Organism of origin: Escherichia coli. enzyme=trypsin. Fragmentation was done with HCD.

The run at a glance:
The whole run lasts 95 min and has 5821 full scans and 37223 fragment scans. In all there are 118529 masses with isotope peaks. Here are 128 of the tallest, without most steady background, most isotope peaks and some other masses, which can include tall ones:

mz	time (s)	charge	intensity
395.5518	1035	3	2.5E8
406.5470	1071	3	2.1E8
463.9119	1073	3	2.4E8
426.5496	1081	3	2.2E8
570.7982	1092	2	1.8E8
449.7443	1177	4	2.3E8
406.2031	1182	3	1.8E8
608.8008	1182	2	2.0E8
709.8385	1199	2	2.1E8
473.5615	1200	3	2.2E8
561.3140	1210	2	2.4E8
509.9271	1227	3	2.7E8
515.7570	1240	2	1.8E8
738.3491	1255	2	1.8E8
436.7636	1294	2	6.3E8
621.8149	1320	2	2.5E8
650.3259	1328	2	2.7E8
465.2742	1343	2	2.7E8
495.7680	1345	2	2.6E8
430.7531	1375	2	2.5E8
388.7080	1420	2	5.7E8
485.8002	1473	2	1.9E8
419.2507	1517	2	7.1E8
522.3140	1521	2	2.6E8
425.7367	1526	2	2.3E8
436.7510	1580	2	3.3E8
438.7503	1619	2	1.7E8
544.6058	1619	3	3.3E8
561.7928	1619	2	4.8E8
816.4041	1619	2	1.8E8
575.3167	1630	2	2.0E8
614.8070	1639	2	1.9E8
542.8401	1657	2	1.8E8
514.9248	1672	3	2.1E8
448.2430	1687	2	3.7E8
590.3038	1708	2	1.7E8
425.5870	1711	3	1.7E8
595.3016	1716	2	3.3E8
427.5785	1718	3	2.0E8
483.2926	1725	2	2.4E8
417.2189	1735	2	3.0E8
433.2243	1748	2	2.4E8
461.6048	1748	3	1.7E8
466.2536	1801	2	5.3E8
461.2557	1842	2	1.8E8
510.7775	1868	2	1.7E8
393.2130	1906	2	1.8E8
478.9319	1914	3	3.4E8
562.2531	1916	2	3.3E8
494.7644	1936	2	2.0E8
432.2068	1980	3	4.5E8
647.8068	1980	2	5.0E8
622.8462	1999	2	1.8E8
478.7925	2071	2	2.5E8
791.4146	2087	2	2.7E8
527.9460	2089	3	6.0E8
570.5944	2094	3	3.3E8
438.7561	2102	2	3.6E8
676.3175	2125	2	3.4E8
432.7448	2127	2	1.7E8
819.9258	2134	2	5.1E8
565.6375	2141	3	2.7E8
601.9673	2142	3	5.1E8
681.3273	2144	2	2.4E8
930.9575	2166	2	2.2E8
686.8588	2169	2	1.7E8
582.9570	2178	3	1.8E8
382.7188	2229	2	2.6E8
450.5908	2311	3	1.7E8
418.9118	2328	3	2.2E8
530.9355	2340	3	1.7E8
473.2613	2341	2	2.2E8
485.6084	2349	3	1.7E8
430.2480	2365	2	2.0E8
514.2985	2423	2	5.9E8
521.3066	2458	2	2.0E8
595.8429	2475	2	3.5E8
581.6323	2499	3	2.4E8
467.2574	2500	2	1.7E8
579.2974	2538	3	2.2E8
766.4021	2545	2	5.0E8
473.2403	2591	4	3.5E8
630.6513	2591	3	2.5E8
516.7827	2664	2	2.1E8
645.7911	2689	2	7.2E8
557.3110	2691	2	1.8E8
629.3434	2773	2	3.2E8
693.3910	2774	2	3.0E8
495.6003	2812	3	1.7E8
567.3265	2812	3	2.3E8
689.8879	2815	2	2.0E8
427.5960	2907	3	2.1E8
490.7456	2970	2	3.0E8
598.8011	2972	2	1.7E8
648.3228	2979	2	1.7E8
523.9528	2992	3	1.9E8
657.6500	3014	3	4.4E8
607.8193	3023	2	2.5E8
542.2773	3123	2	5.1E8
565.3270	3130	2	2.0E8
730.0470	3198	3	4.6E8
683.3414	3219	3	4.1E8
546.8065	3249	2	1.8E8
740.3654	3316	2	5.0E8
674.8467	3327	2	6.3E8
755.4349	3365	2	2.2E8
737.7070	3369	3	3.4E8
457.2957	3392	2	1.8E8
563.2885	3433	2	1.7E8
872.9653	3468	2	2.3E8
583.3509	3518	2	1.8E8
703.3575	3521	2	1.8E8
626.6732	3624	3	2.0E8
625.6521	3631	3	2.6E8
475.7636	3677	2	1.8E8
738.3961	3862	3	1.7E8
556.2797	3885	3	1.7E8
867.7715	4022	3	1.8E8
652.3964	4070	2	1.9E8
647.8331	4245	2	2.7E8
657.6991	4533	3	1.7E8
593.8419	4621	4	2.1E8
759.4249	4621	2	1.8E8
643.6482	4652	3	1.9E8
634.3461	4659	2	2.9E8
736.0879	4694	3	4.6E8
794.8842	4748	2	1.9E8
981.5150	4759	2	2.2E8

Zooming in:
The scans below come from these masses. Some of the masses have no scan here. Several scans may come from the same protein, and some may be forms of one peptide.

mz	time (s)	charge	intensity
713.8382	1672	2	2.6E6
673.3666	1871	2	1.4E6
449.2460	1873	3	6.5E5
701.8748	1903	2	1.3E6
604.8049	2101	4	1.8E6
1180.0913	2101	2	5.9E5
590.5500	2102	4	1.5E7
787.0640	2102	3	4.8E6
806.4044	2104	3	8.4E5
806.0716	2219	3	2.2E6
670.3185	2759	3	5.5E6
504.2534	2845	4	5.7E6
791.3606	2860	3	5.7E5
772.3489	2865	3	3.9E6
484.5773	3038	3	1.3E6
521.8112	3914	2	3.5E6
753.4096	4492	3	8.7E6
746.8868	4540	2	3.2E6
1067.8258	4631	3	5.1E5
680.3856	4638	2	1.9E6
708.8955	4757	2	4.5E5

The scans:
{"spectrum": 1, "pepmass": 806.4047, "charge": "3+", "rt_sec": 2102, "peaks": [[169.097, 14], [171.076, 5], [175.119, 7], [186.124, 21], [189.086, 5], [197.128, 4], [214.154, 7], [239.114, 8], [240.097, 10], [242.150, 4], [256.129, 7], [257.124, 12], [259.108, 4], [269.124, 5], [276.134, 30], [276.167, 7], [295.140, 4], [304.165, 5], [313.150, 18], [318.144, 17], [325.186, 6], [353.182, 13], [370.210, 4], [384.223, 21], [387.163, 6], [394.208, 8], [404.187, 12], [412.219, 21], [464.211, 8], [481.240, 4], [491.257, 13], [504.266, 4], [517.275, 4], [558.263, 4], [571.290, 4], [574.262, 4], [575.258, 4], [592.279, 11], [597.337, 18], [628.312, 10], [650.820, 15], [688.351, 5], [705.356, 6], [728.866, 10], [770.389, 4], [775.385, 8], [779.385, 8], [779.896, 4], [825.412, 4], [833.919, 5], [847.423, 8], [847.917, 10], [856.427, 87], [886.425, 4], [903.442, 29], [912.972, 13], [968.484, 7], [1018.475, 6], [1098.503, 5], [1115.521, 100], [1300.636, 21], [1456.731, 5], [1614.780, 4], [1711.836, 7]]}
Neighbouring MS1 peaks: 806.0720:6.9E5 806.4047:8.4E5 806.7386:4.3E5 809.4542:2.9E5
Top candidate: STFQQLPGTGVK(cm)PDQFHSQTR [outside chance, 35%]
Source protein: 2-oxoglutarate dehydrogenase E1 component (sucA, P0AFG5), if the peptide is right
Labelled peaks:
* 1115.521 = y9
* 903.442 = y7
* 412.219 = int. PGTGV
* 313.150 = int. PGTG
* 318.144 = b3-H2O
* 491.257 = y4
* 592.279 = b5
* 628.312 = y5
* 847.917 = y15-H2O++
* 464.211 = b4
* 775.385 = y6
* 175.119 = y1
* 276.167 = y2
* 256.129 = int. PGT
* 968.484 = y17-H2O++
* 1018.475 = y8
* 705.356 = b6
* 189.086 = b2
* 171.076 = b2-H2O
* 1098.503 = y9-NH3
* 886.425 = y7-NH3
* 370.210 = int. QQL
* 558.263 = y9++
* 574.262 = b5-H2O
* 779.896 = y13++
* 517.275 = int. FQQL

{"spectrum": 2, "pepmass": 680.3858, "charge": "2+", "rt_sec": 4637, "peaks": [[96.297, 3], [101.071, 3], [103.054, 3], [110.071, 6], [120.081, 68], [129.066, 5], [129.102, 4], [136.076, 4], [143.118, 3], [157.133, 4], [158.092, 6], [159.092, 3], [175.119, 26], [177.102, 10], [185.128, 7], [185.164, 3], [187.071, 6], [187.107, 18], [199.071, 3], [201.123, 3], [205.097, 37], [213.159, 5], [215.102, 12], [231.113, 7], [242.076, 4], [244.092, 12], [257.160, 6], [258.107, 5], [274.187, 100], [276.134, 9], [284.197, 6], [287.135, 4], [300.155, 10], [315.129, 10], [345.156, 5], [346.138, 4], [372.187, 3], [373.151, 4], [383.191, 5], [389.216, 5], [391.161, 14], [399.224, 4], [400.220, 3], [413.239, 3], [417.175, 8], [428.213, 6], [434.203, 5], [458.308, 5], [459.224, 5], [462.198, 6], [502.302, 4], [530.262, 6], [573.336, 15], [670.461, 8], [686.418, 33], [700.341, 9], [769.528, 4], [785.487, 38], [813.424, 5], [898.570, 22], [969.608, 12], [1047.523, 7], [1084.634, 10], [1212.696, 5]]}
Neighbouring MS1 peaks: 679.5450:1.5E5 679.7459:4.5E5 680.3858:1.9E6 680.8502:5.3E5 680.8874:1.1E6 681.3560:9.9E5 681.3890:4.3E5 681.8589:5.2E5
Top candidate: FGADALVLALDVR [secure, 99%]
Source protein: 1-(5-phosphoribosyl)-5-[(5-phosphoribosylamino)methylideneamino] imidazole-4-carboxamide isomerase (hisA, Q9S5G4)
Labelled peaks:
* 274.187 = y2
* 120.081 = imm(F)
* 785.487 = y7
* 205.097 = b2
* 686.418 = y6
* 175.119 = y1
* 898.570 = y8
* 187.107 = int. DV-CO
* 573.336 = y5
* 391.161 = b4
* 244.092 = int. GAD
* 215.102 = int. DV
* 969.608 = y9
* 300.155 = int. DAL
* 1084.634 = y10
* 315.129 = int. GADA
* 177.102 = a2
* 276.134 = b3
* 185.128 = int. AL
* 284.197 = int. ALV
* 257.160 = y2-NH3
* 158.092 = y1-NH3
* 187.071 = int. AD
* 462.198 = b5
* 213.159 = int. LV
* 389.216 = y3
* 258.107 = int. ADA
* 1212.696 = y12
* 129.066 = int. GA
* 434.203 = a5
* 157.133 = int. AL-CO
* 399.224 = int. DALV
* 502.302 = y4
* 373.151 = b4-H2O
* 185.164 = int. LV-CO
* 372.187 = y3-NH3
* 101.071 = int. GA-CO
* 413.239 = int. LALD

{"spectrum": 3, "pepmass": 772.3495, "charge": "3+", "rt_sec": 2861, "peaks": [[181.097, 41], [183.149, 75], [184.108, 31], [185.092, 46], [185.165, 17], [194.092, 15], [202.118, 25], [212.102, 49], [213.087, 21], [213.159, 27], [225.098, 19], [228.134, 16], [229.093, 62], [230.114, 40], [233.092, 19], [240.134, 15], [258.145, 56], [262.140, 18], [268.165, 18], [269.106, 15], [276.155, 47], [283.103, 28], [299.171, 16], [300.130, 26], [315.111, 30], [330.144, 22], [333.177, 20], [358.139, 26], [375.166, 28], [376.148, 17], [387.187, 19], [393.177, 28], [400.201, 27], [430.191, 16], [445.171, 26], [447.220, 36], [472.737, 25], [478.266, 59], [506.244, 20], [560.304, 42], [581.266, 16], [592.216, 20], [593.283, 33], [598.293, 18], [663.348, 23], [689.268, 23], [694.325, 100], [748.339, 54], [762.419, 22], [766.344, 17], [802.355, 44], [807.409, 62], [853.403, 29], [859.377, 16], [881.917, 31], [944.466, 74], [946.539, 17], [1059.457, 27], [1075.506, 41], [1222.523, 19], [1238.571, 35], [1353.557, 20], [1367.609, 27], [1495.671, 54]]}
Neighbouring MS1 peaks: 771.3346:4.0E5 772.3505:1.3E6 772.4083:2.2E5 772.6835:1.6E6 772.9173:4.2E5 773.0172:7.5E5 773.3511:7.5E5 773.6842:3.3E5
Top candidate: QTYC(cam)GPIGAEYMHITSTEEK [secure, 99%]
Source protein: 2-oxoglutarate dehydrogenase E1 component (sucA, P0AFG5)
Labelled peaks:
* 694.325 = y6
* 944.466 = y8
* 807.409 = y7
* 258.145 = y2-H2O
* 1495.671 = y13
* 748.339 = y13++
* 212.102 = b2-H2O
* 276.155 = y2
* 802.355 = b7-H2O
* 1075.506 = y9
* 230.114 = b2
* 1238.571 = y10
* 593.283 = y5
* 881.917 = y16++
* 315.111 = int. C(cam)GP
* 853.403 = y15++
* 375.166 = b3-H2O
* 393.177 = b3
* 1367.609 = y11
* 1059.457 = b10-H2O
* 472.737 = y8++
* 202.118 = a2
* 689.268 = b6-H2O
* 213.087 = b2-NH3
* 506.244 = y4
* 1353.557 = b12-H2O
* 592.216 = b5-H2O
* 1222.523 = b11-H2O
* 387.187 = y3-H2O
* 268.165 = int. GPI
* 766.344 = p-H2O+++
* 376.148 = b3-NH3
* 859.377 = b8-H2O
* 269.106 = int. MH

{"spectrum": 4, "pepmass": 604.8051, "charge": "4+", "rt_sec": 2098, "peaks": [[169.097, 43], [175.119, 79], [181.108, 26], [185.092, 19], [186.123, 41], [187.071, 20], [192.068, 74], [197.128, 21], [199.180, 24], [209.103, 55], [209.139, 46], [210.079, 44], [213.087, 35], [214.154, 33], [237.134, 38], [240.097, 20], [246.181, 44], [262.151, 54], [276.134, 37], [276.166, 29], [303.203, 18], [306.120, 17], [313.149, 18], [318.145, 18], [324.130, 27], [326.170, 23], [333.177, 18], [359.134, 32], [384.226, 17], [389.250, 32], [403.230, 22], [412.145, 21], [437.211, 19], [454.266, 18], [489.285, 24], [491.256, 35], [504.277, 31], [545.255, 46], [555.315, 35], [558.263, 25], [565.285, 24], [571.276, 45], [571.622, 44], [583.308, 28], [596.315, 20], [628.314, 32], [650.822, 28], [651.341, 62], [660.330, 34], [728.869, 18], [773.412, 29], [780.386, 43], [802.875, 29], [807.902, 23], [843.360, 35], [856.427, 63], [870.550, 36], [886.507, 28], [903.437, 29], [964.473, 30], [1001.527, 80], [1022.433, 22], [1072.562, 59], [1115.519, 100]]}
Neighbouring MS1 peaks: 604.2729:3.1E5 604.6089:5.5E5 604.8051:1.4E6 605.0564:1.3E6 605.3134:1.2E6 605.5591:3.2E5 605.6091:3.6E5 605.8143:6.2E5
Top candidate: STFQQLPGTGVK(cam)PDQFHSQTR [probable, 90%]
Source protein: 2-oxoglutarate dehydrogenase E1 component (sucA, P0AFG5)
Labelled peaks:
* 1115.519 = y9
* 175.119 = y1
* 856.427 = y15++
* 651.341 = b12++
* 491.256 = y4
* 628.314 = y5
* 903.437 = y7
* 276.166 = y2
* 650.822 = y10++
* 558.263 = y9++
* 807.902 = y14++
* 313.149 = int. PGTG
* 728.869 = y12++
* 318.145 = b3-H2O

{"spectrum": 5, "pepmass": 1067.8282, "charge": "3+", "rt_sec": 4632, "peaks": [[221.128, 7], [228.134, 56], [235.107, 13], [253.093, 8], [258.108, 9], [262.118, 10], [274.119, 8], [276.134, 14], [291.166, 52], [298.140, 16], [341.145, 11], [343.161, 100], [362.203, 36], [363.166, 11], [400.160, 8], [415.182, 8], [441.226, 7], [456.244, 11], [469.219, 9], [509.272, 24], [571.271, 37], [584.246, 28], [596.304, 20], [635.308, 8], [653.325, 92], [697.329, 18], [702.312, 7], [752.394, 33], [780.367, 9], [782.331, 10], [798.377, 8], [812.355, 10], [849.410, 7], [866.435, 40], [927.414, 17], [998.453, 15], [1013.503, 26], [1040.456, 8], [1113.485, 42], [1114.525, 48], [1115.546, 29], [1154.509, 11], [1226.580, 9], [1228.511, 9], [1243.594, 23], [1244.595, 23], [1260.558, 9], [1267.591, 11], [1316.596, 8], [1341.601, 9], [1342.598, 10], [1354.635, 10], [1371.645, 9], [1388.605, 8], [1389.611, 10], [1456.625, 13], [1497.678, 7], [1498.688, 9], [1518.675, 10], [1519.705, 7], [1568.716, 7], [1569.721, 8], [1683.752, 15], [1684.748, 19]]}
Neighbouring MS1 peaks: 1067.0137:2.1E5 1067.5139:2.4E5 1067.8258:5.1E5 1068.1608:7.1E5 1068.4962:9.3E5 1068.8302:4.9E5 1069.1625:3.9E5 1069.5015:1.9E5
Top candidate: (cam)-VADLDPSFHDLTEADFQETFNVGSFASGK [favoured, 70%]
Source protein: 2-oxoglutarate dehydrogenase E1 component (sucA, P0AFG5), if the peptide is right
Labelled peaks:
* 343.161 = b3
* 653.325 = y7
* 228.134 = b2
* 291.166 = y3
* 866.435 = y9
* 571.271 = b5
* 362.203 = y4
* 752.394 = y8
* 584.246 = int. PSFHD
* 1013.503 = y10
* 509.272 = y5
* 1244.595 = y12 13C
* 1243.594 = y12
* 596.304 = y6
* 1684.748 = b15 13C
* 697.329 = int. PSFHDL
* 1683.752 = b15
* 276.134 = int. FQ
* 235.107 = int. SF
* 1267.591 = b11
* 456.244 = b4
* 1154.509 = b10
* 363.166 = int. TFN
* 262.118 = int. FN
* 1354.635 = y13-NH3
* 469.219 = int. PSFH
* 1371.645 = y13
* 1498.688 = b13 13C
* 258.108 = int. QE
* 1569.721 = b14 13C
* 400.160 = int. FHD
* 415.182 = int. ADLD
* 253.093 = int. HD
* 635.308 = y7-H2O
* 1497.678 = b13
* 849.410 = y9-NH3
* 1568.716 = b14

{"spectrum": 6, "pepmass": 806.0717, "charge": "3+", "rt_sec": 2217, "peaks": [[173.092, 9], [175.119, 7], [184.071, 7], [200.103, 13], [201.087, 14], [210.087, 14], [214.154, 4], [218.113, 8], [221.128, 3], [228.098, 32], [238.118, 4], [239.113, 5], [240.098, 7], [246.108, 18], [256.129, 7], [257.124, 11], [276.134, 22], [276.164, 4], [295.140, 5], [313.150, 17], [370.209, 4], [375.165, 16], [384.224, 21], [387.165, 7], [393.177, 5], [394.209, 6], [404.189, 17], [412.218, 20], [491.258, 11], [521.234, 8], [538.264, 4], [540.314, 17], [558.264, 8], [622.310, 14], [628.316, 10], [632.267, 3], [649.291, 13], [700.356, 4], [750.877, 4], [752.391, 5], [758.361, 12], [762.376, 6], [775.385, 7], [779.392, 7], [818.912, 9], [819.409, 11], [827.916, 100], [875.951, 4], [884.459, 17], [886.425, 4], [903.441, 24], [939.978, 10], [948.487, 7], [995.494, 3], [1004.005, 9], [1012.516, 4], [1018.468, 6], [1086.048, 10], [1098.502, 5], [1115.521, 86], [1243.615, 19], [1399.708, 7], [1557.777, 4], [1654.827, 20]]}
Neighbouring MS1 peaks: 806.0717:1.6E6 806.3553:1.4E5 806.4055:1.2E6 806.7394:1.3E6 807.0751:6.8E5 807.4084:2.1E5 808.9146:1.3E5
The same neutral mass as scan 4, in a different charge state, but 2 min later. A modification may sit on another residue here, which would move the fragments between the two sites. Shared peaks include scan 4's y1, y2, y4, y5, y7, y9 and y9++.
Top candidate: (cam)-STFQQLPGTGVKPDQFHSQTR [favoured, 70%]
Source protein: 2-oxoglutarate dehydrogenase E1 component (sucA, P0AFG5), if the peptide is right
Labelled peaks:
* 827.916 = y15++
* 1115.521 = y9
* 228.098 = b2-H2O
* 903.441 = y7
* 276.134 = int. FQ
* 412.218 = int. PGTGV
* 1654.827 = y15
* 1243.615 = y10
* 246.108 = b2
* 884.459 = y16++
* 313.150 = int. PGTG
* 404.189 = int. FQQ
* 540.314 = int. PGTGVK
* 375.165 = b3-H2O
* 622.310 = y10++
* 649.291 = b5
* 758.361 = y6-NH3
* 257.124 = int. QQ
* 819.409 = y15-NH3++
* 491.258 = y4
* 628.316 = y5
* 1086.048 = y19++
* 939.978 = y17-NH3++
* 818.912 = y15-H2O++
* 1004.005 = y18-NH3++
* 521.234 = b4
* 218.113 = a2
* 558.264 = y9++
* 175.119 = y1
* 256.129 = int. PGT
* 948.487 = y17++
* 1399.708 = y12
* 779.392 = y14++
* 775.385 = y6
* 762.376 = b6
* 1018.468 = y8
* 393.177 = b3
* 1098.502 = y9-NH3
* 750.877 = y13++
* 1012.516 = y18++
* 700.356 = y12++
* 238.118 = int. PGT-H2O
* 875.951 = y16-NH3++
* 370.209 = int. QQL
* 1557.777 = y14
* 276.164 = y2
* 632.267 = b5-NH3

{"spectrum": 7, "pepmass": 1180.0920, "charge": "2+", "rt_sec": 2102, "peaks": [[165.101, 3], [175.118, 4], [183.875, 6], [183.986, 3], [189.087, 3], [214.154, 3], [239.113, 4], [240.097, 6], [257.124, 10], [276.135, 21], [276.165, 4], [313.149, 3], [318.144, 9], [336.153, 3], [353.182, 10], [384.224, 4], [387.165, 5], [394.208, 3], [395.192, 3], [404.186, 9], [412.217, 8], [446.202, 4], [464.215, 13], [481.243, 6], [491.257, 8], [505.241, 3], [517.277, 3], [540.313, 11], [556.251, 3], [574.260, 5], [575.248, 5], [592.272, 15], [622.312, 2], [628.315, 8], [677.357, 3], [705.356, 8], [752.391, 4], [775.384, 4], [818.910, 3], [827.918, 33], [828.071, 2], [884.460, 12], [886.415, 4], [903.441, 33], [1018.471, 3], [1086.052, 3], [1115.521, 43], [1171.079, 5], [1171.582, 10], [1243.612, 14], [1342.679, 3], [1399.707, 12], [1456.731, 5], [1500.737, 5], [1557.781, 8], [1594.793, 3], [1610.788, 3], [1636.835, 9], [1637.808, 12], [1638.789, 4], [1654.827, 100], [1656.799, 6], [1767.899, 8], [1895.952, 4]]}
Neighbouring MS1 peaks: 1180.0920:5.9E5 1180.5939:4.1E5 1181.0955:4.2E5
Against scan 4, the neutral mass is about 57.02 Da lighter. The peaks in common include scan 4's y1, y2, y4, y5, y7 and y9. Moved by the same mass, divided by the ion's charge: that scan's y10++ to 622.312, y15++ to 827.918.
Top candidate: STFQQLPGTGVKPDQFHSQTR [secure, 99%]
Source protein: 2-oxoglutarate dehydrogenase E1 component (sucA, P0AFG5)
Labelled peaks:
* 1654.827 = y15
* 1115.521 = y9
* 903.441 = y7
* 827.918 = y15++
* 276.135 = int. FQ
* 592.272 = b5
* 1243.612 = y10
* 464.215 = b4
* 1399.707 = y12
* 884.460 = y16++
* 1637.808 = y15-NH3
* 540.313 = int. PGTGVK
* 257.124 = int. QQ
* 1171.582 = p-NH3++
* 318.144 = b3-H2O
* 491.257 = y4
* 628.315 = y5
* 412.217 = int. PGTGV
* 1767.899 = y16
* 1557.781 = y14
* 705.356 = b6
* 574.260 = b5-H2O
* 1171.079 = p-H2O++
* 575.248 = b5-NH3
* 1456.731 = b14
* 175.118 = y1
* 775.384 = y6
* 886.415 = y7-NH3
* 446.202 = b4-H2O
* 276.165 = y2
* 1895.952 = y17
* 313.149 = int. PGTG
* 1342.679 = y11
* 1018.471 = y8
* 336.153 = b3
* 818.910 = y15-H2O++
* 189.087 = b2
* 1086.052 = y19++
* 517.277 = int. FQQL
* 677.357 = a6
* 505.241 = int. TFQQ
* 622.312 = y10++

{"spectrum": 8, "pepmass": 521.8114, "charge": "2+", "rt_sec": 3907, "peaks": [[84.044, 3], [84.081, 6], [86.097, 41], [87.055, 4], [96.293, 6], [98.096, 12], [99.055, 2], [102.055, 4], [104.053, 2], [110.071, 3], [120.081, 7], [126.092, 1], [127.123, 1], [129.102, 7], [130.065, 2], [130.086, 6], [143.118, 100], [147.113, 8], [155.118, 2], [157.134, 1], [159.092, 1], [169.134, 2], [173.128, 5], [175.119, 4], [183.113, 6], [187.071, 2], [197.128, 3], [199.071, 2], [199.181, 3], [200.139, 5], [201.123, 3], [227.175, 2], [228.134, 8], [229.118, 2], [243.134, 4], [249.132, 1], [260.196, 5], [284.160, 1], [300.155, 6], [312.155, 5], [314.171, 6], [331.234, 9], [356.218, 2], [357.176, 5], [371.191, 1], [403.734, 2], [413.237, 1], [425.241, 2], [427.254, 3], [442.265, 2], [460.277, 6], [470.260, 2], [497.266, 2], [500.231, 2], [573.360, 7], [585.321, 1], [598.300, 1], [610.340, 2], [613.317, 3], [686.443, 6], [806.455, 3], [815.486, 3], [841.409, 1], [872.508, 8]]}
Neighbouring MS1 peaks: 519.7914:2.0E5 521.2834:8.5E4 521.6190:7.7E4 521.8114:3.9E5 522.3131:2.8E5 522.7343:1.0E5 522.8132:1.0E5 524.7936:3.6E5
Top candidate: (cam)-LGELLEALK [probable, 90%]
Source protein: 2-oxoglutarate dehydrogenase E1 component (sucA, P0AFG5)
Labelled peaks:
* 143.118 = a1
* 86.097 = imm(L/I)
* 331.234 = y3
* 872.508 = y8
* 147.113 = y1
* 228.134 = b2
* 573.360 = y5
* 129.102 = y1-H2O
* 300.155 = int. GEL
* 460.277 = y4
* 130.086 = y1-NH3
* 84.081 = imm(K-NH3)
* 314.171 = int. LEA
* 686.443 = y6
* 260.196 = y2
* 357.176 = b3
* 200.139 = a2
* 102.055 = imm(E)
* 243.134 = int. EL
* 84.044 = imm(E-H2O)
* 427.254 = int. LLEA
* 815.486 = y7
* 199.181 = int. LL-CO
* 470.260 = b4
* 227.175 = int. LL
* 356.218 = int. ELL
* 187.071 = int. GE
* 442.265 = y4-H2O
* 413.237 = int. GELL

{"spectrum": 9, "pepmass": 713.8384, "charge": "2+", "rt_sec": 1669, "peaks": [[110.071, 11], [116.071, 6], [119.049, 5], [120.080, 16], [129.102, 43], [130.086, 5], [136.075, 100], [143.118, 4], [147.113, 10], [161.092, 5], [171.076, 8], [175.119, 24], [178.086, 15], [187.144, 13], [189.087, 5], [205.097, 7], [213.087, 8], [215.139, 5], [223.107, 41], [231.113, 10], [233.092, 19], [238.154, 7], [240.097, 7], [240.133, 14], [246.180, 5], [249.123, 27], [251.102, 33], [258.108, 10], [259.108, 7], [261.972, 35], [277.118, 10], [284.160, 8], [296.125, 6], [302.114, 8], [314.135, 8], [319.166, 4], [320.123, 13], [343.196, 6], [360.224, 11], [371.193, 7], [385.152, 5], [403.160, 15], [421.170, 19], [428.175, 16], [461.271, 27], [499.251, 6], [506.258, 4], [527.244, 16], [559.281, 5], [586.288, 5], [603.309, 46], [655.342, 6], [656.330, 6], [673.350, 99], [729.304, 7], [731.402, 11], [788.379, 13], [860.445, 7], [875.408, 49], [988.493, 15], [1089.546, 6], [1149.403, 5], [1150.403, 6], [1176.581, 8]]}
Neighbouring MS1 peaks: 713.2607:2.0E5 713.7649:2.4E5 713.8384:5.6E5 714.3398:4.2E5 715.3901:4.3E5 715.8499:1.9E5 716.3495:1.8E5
Top candidate: YSSTISDPDTNVK [secure, 99%]
Source protein: 2-oxoglutarate dehydrogenase E1 component (sucA, P0AFG5)
Labelled peaks:
* 136.075 = imm(Y)
* 673.350 = y6
* 875.408 = y8
* 129.102 = y1-H2O
* 223.107 = a2
* 251.102 = b2
* 461.271 = y4
* 233.092 = b2-H2O
* 421.170 = b4-H2O
* 527.244 = int. PDTNV
* 428.175 = int. PDTN
* 988.493 = y9
* 187.144 = int. TI-CO
* 788.379 = y7
* 320.123 = b3-H2O
* 360.224 = y3
* 147.113 = y1
* 1176.581 = y11
* 171.076 = int. ST-H2O
* 314.135 = int. PDT
* 213.087 = int. DP
* 656.330 = y6-NH3
* 655.342 = y6-H2O
* 1089.546 = y10
* 343.196 = y3-NH3
* 296.125 = int. PDT-H2O
* 246.180 = y2
* 130.086 = y1-NH3
* 161.092 = int. ST-CO
* 215.139 = int. TI
* 189.087 = int. ST

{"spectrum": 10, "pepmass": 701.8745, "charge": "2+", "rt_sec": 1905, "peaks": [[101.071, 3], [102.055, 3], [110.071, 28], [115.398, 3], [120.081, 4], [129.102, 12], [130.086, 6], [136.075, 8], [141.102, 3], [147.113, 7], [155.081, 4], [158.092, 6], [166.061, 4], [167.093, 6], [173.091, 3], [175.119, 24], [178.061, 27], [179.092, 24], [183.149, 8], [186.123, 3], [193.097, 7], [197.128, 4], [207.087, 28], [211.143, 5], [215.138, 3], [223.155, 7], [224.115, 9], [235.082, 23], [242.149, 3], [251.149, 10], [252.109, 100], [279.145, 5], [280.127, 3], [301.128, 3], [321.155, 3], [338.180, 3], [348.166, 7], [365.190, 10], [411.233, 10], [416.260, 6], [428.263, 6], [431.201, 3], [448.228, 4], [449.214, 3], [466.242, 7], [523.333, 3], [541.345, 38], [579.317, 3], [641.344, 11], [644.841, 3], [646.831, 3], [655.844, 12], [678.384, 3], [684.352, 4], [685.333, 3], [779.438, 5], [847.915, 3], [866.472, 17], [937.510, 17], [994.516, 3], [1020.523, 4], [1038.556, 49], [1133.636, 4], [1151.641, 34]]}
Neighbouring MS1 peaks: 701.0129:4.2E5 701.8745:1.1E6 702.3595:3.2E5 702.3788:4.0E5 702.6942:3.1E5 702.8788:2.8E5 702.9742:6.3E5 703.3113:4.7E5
Top candidate: (cam)-GHLTASTVIQYR [uncertain, 45%]; alternatively GH(cam)LTASTVIQYR [outside chance, 25%]
Source protein: 2-dehydro-3-deoxygluconokinase (kdgK, P37647), if the peptide is right
Labelled peaks for the leading candidate:
* 252.109 = b2
* 1038.556 = y9
* 1151.641 = y10
* 110.071 = imm(H)
* 175.119 = y1
* 937.510 = b9
* 866.472 = y7
* 251.149 = int. HL
* 365.190 = b3
* 224.115 = a2
* 136.075 = imm(Y)
* 223.155 = int. HL-CO
* 466.242 = b4
* 158.092 = y1-NH3
* 779.438 = y6
* 197.128 = int. LT-H2O
* 448.228 = b4-H2O
* 1133.636 = y10-H2O
* 155.081 = int. TA-H2O
* 101.071 = imm(Q)
* 321.155 = y2-NH3
* 173.091 = int. TA
* 579.317 = y4
* 449.214 = y3-NH3
* 338.180 = y2
* 242.149 = int. IQ
* 678.384 = y5
* 215.138 = int. LT

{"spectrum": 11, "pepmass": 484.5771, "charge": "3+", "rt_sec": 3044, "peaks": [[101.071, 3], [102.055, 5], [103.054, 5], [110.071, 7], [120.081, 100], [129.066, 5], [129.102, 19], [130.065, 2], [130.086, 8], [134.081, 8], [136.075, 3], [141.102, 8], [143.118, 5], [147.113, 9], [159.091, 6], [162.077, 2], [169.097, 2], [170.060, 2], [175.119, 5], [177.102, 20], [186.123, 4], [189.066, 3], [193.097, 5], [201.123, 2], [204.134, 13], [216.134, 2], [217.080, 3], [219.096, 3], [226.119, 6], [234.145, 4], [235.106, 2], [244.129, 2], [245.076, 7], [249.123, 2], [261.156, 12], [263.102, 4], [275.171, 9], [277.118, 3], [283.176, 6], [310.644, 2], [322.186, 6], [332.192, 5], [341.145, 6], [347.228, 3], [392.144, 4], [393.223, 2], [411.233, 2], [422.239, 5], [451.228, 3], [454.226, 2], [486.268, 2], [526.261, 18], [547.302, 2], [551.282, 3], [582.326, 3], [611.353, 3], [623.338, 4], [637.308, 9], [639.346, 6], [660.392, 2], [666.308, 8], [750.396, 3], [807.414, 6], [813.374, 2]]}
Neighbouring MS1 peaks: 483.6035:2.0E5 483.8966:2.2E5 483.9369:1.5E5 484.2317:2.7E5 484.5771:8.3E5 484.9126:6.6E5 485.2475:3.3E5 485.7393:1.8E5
Top candidate: no peptide assigned

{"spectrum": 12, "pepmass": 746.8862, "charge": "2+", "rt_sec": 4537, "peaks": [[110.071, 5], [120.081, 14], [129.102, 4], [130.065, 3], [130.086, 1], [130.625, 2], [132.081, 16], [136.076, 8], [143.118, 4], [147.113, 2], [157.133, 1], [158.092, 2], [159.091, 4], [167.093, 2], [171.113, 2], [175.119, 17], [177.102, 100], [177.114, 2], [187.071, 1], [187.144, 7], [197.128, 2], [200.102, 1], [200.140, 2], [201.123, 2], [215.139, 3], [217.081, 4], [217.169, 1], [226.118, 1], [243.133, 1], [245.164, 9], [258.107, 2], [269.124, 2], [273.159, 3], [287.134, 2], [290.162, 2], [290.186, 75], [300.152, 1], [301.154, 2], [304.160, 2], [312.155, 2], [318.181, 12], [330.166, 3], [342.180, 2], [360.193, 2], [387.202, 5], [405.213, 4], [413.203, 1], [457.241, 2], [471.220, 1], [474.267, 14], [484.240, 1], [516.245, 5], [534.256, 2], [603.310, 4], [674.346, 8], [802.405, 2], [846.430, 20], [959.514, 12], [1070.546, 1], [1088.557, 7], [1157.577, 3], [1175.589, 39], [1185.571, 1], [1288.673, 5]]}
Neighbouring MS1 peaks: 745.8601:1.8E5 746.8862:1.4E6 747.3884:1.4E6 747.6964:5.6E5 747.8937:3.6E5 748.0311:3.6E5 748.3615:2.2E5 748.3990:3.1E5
Top candidate: (cam)-FLSELTAAEGLER [favoured, 80%]
Source protein: 2-oxoglutarate dehydrogenase E1 component (sucA, P0AFG5), if the peptide is right
Labelled peaks:
* 177.102 = a1
* 290.186 = a2
* 1175.589 = y11
* 846.430 = y8
* 175.119 = y1
* 474.267 = y4
* 120.081 = imm(F)
* 318.181 = b2
* 959.514 = y9
* 674.346 = y6
* 187.144 = int. LT-CO
* 1088.557 = y10
* 516.245 = b4-H2O
* 387.202 = b3-H2O
* 1288.673 = y12
* 405.213 = b3
* 143.118 = int. GL-CO
* 603.310 = y5
* 217.081 = int. SE
* 215.139 = int. LT
* 330.166 = int. LSE
* 1157.577 = y11-H2O
* 201.123 = int. LS
* 158.092 = y1-NH3
* 197.128 = int. LT-H2O
* 312.155 = int. LSE-H2O
* 534.256 = b4
* 287.134 = y2-NH3
* 171.113 = int. GL
* 304.160 = y2
* 258.107 = int. AEG
* 457.241 = y4-NH3
* 243.133 = int. EL
* 187.071 = int. EG
* 1070.546 = y10-H2O

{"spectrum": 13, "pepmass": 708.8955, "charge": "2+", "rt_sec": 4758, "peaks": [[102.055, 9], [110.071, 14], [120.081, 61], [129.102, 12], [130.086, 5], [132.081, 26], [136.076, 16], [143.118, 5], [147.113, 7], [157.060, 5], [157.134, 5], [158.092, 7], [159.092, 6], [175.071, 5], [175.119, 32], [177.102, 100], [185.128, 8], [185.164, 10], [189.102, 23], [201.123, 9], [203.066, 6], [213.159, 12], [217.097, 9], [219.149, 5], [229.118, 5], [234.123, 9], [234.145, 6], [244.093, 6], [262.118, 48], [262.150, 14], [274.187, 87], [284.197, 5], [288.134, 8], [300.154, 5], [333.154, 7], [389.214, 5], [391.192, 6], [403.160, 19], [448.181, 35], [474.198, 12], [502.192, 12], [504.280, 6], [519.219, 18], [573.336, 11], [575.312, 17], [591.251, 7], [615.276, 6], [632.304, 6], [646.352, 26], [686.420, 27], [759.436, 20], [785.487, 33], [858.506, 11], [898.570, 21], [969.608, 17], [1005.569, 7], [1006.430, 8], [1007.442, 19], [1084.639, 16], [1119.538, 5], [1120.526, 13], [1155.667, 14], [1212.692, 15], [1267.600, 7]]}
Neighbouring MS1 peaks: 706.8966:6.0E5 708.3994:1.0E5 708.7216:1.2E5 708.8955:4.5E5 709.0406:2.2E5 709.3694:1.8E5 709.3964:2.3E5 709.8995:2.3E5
Compared with scan 2, the neutral mass is about 57.02 Da heavier. The peaks in common include scan 2's y3, y5, y6, y7, y8, y9, y10 and y12. Moved by the same mass: that scan's b2 to 262.118, b3 to 333.154, b4 to 448.181, b5 to 519.219.
Top candidate: (cam)-FGADALVLALDVR [favoured, 80%]
Source protein: 1-(5-phosphoribosyl)-5-[(5-phosphoribosylamino)methylideneamino] imidazole-4-carboxamide isomerase (hisA, Q9S5G4), if the peptide is right
Labelled peaks:
* 177.102 = a1
* 274.187 = y2
* 120.081 = imm(F)
* 262.118 = b2
* 448.181 = b4
* 785.487 = y7
* 175.119 = y1
* 686.420 = y6
* 898.570 = y8
* 519.219 = b5
* 969.608 = y9
* 1084.639 = y10
* 1212.692 = y12
* 1155.667 = y11
* 213.159 = int. LV
* 573.336 = y5
* 185.164 = int. LV-CO
* 201.123 = int. LD-CO
* 234.123 = a2
* 185.128 = int. AL
* 333.154 = b3
* 158.092 = y1-NH3
* 244.093 = int. GAD
* 632.304 = b6
* 389.214 = y3
* 229.118 = int. LD
* 300.154 = int. DAL
* 157.134 = int. AL-CO
* 284.197 = int. ALV

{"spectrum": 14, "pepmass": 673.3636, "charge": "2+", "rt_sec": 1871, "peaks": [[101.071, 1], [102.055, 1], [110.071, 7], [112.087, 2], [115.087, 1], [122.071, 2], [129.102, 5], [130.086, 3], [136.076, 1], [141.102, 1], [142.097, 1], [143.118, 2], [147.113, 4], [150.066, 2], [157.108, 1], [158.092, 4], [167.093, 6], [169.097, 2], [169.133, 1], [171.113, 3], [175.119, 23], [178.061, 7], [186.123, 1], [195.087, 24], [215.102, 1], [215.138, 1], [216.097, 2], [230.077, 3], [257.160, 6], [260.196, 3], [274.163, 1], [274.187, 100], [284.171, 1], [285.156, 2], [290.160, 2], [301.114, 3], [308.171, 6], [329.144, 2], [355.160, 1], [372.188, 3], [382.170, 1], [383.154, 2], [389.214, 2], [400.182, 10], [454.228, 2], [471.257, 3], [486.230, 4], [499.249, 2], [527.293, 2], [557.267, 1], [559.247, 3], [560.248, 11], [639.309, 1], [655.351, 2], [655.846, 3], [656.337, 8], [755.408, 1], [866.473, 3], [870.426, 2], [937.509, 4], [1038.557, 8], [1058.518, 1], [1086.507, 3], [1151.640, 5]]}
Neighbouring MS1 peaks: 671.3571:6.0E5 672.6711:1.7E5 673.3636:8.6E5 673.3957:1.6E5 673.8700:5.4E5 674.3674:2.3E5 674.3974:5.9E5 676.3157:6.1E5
Top candidate: GHLTASTVIQYR [probable, 90%]
Source protein: 2-dehydro-3-deoxygluconokinase (kdgK, P37647)
Labelled peaks:
* 195.087 = b2
* 175.119 = y1
* 1038.557 = y9
* 110.071 = imm(H)
* 167.093 = a2
* 308.171 = b3
* 1151.640 = y10
* 158.092 = y1-NH3
* 937.509 = y8
* 866.473 = y7
* 112.087 = imm(R-NH3)
* 290.160 = b3-H2O
* 136.076 = imm(Y)
* 157.108 = y1-H2O
* 101.071 = imm(Q)

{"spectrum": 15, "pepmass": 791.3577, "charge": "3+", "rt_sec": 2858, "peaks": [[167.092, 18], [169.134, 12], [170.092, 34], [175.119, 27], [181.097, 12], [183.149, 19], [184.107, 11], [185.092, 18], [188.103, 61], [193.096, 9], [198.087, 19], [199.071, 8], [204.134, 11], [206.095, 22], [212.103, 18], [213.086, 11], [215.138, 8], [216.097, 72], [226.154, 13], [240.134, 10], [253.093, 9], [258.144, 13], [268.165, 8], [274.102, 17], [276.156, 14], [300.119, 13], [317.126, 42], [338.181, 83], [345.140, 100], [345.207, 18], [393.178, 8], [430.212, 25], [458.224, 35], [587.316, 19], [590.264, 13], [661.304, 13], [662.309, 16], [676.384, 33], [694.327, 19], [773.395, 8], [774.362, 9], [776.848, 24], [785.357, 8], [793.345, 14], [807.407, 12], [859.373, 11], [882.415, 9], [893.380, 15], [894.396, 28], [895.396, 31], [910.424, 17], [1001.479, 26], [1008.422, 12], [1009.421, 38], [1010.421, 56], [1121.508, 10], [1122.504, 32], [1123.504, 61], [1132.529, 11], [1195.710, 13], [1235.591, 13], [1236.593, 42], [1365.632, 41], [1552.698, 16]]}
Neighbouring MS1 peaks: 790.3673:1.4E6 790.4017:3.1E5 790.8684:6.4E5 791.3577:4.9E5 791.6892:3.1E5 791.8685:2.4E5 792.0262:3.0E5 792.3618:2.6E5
Top candidate: QTYC(cam)GPIGAEYMH(cam)ITSTEEK [uncertain, 40%]
Source protein: 2-oxoglutarate dehydrogenase E1 component (sucA, P0AFG5), if the peptide is right
Labelled peaks:
* 1122.504 = y19++
* 1001.479 = y8
* 776.848 = y13++
* 694.327 = y6
* 212.103 = b2-H2O
* 910.424 = y16++
* 1552.698 = y13
* 276.156 = y2
* 258.144 = y2-H2O
* 807.407 = y7
* 1132.529 = y9
* 213.086 = b2-NH3
* 859.373 = b8-H2O
* 785.357 = p-H2O+++
* 393.178 = b3

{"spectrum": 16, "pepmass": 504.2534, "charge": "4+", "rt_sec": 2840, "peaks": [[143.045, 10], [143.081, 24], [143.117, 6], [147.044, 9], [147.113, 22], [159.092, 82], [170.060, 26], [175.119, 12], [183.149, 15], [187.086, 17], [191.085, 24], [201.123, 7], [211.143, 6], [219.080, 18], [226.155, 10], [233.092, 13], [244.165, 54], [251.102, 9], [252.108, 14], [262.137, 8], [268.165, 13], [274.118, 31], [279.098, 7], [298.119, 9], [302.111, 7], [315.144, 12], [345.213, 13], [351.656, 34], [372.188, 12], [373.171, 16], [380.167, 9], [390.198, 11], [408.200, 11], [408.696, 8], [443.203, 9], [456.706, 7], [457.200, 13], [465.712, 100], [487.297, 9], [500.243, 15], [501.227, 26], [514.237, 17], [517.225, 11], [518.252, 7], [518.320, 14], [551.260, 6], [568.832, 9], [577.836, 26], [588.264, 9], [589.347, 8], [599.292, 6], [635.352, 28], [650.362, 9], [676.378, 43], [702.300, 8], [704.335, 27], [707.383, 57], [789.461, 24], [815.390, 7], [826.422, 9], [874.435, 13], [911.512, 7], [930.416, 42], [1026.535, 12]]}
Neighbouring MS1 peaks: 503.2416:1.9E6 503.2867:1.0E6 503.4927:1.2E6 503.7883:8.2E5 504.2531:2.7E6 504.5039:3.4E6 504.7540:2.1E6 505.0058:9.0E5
Top candidate: (cam)-GHQHANLDPLGLWQQDK [uncertain, 55%]; alternatively GH(cam)QHANLDPLGLWQQDK [outside chance, 15%]
Source protein: 2-oxoglutarate dehydrogenase E1 component (sucA, P0AFG5), if the peptide is right
Labelled peaks for the leading candidate:
* 465.712 = b8++
* 159.092 = imm(W)
* 930.416 = b8
* 351.656 = b6++
* 704.335 = y5
* 501.227 = y4-NH3
* 147.113 = y1
* 187.086 = y3-NH3++
* 514.237 = b9++
* 373.171 = y3-NH3
* 500.243 = y4-H2O
* 183.149 = int. PL-CO
* 252.108 = b2
* 268.165 = int. PLG
* 457.200 = b8-NH3++
* 874.435 = y7
* 372.188 = y3-H2O
* 315.144 = int. WQ
* 408.200 = b7++
* 390.198 = y3
* 517.225 = b4
* 443.203 = int. WQQ
* 588.264 = b5
* 380.167 = b3
* 262.137 = y2
* 702.300 = b6
* 518.252 = y4
* 456.706 = b8-H2O++
* 815.390 = b7
* 599.292 = b11++
* 211.143 = int. PL

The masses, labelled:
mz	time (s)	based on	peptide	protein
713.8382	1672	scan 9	YSSTISDPDTNVK	sucA
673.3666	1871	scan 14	GHLTASTVIQYR	kdgK
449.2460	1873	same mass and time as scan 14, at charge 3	GHLTASTVIQYR	kdgK
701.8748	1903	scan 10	(cam)-GHLTASTVIQYR (only a guess)	kdgK, if the peptide is right
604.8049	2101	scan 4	STFQQLPGTGVK(cam)PDQFHSQTR	sucA
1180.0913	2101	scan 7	STFQQLPGTGVKPDQFHSQTR	sucA
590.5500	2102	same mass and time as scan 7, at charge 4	STFQQLPGTGVKPDQFHSQTR	sucA
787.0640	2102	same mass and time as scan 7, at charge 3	STFQQLPGTGVKPDQFHSQTR	sucA
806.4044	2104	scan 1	STFQQLPGTGVK(cm)PDQFHSQTR (only a guess)	sucA, if the peptide is right
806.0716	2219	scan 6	(cam)-STFQQLPGTGVKPDQFHSQTR (uncertain)	sucA, if the peptide is right
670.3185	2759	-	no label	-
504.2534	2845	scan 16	(cam)-GHQHANLDPLGLWQQDK (uncertain)	sucA, if the peptide is right
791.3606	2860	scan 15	QTYC(cam)GPIGAEYMH(cam)ITSTEEK (only a guess)	sucA, if the peptide is right
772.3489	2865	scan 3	QTYC(cam)GPIGAEYMHITSTEEK	sucA
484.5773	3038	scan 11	no label	-
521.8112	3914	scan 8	(cam)-LGELLEALK	sucA
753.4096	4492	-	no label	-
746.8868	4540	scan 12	(cam)-FLSELTAAEGLER (uncertain)	sucA, if the peptide is right
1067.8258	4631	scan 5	(cam)-VADLDPSFHDLTEADFQETFNVGSFASGK (uncertain)	sucA, if the peptide is right
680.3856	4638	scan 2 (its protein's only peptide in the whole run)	FGADALVLALDVR	hisA (rests on one peptide)
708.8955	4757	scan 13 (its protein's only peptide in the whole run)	(cam)-FGADALVLALDVR (uncertain)	hisA, if the peptide is right (rests on one peptide)

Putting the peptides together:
- Scans 3, 4, 7, 8 and 9: 4 peptides of 2-oxoglutarate dehydrogenase E1 component (sucA, P0AFG5). These scans cover residues 43-63, 76-88 and 153-181 of its 933 residues. Scans 1, 5, 6, 12, 15 and 16 may belong here too.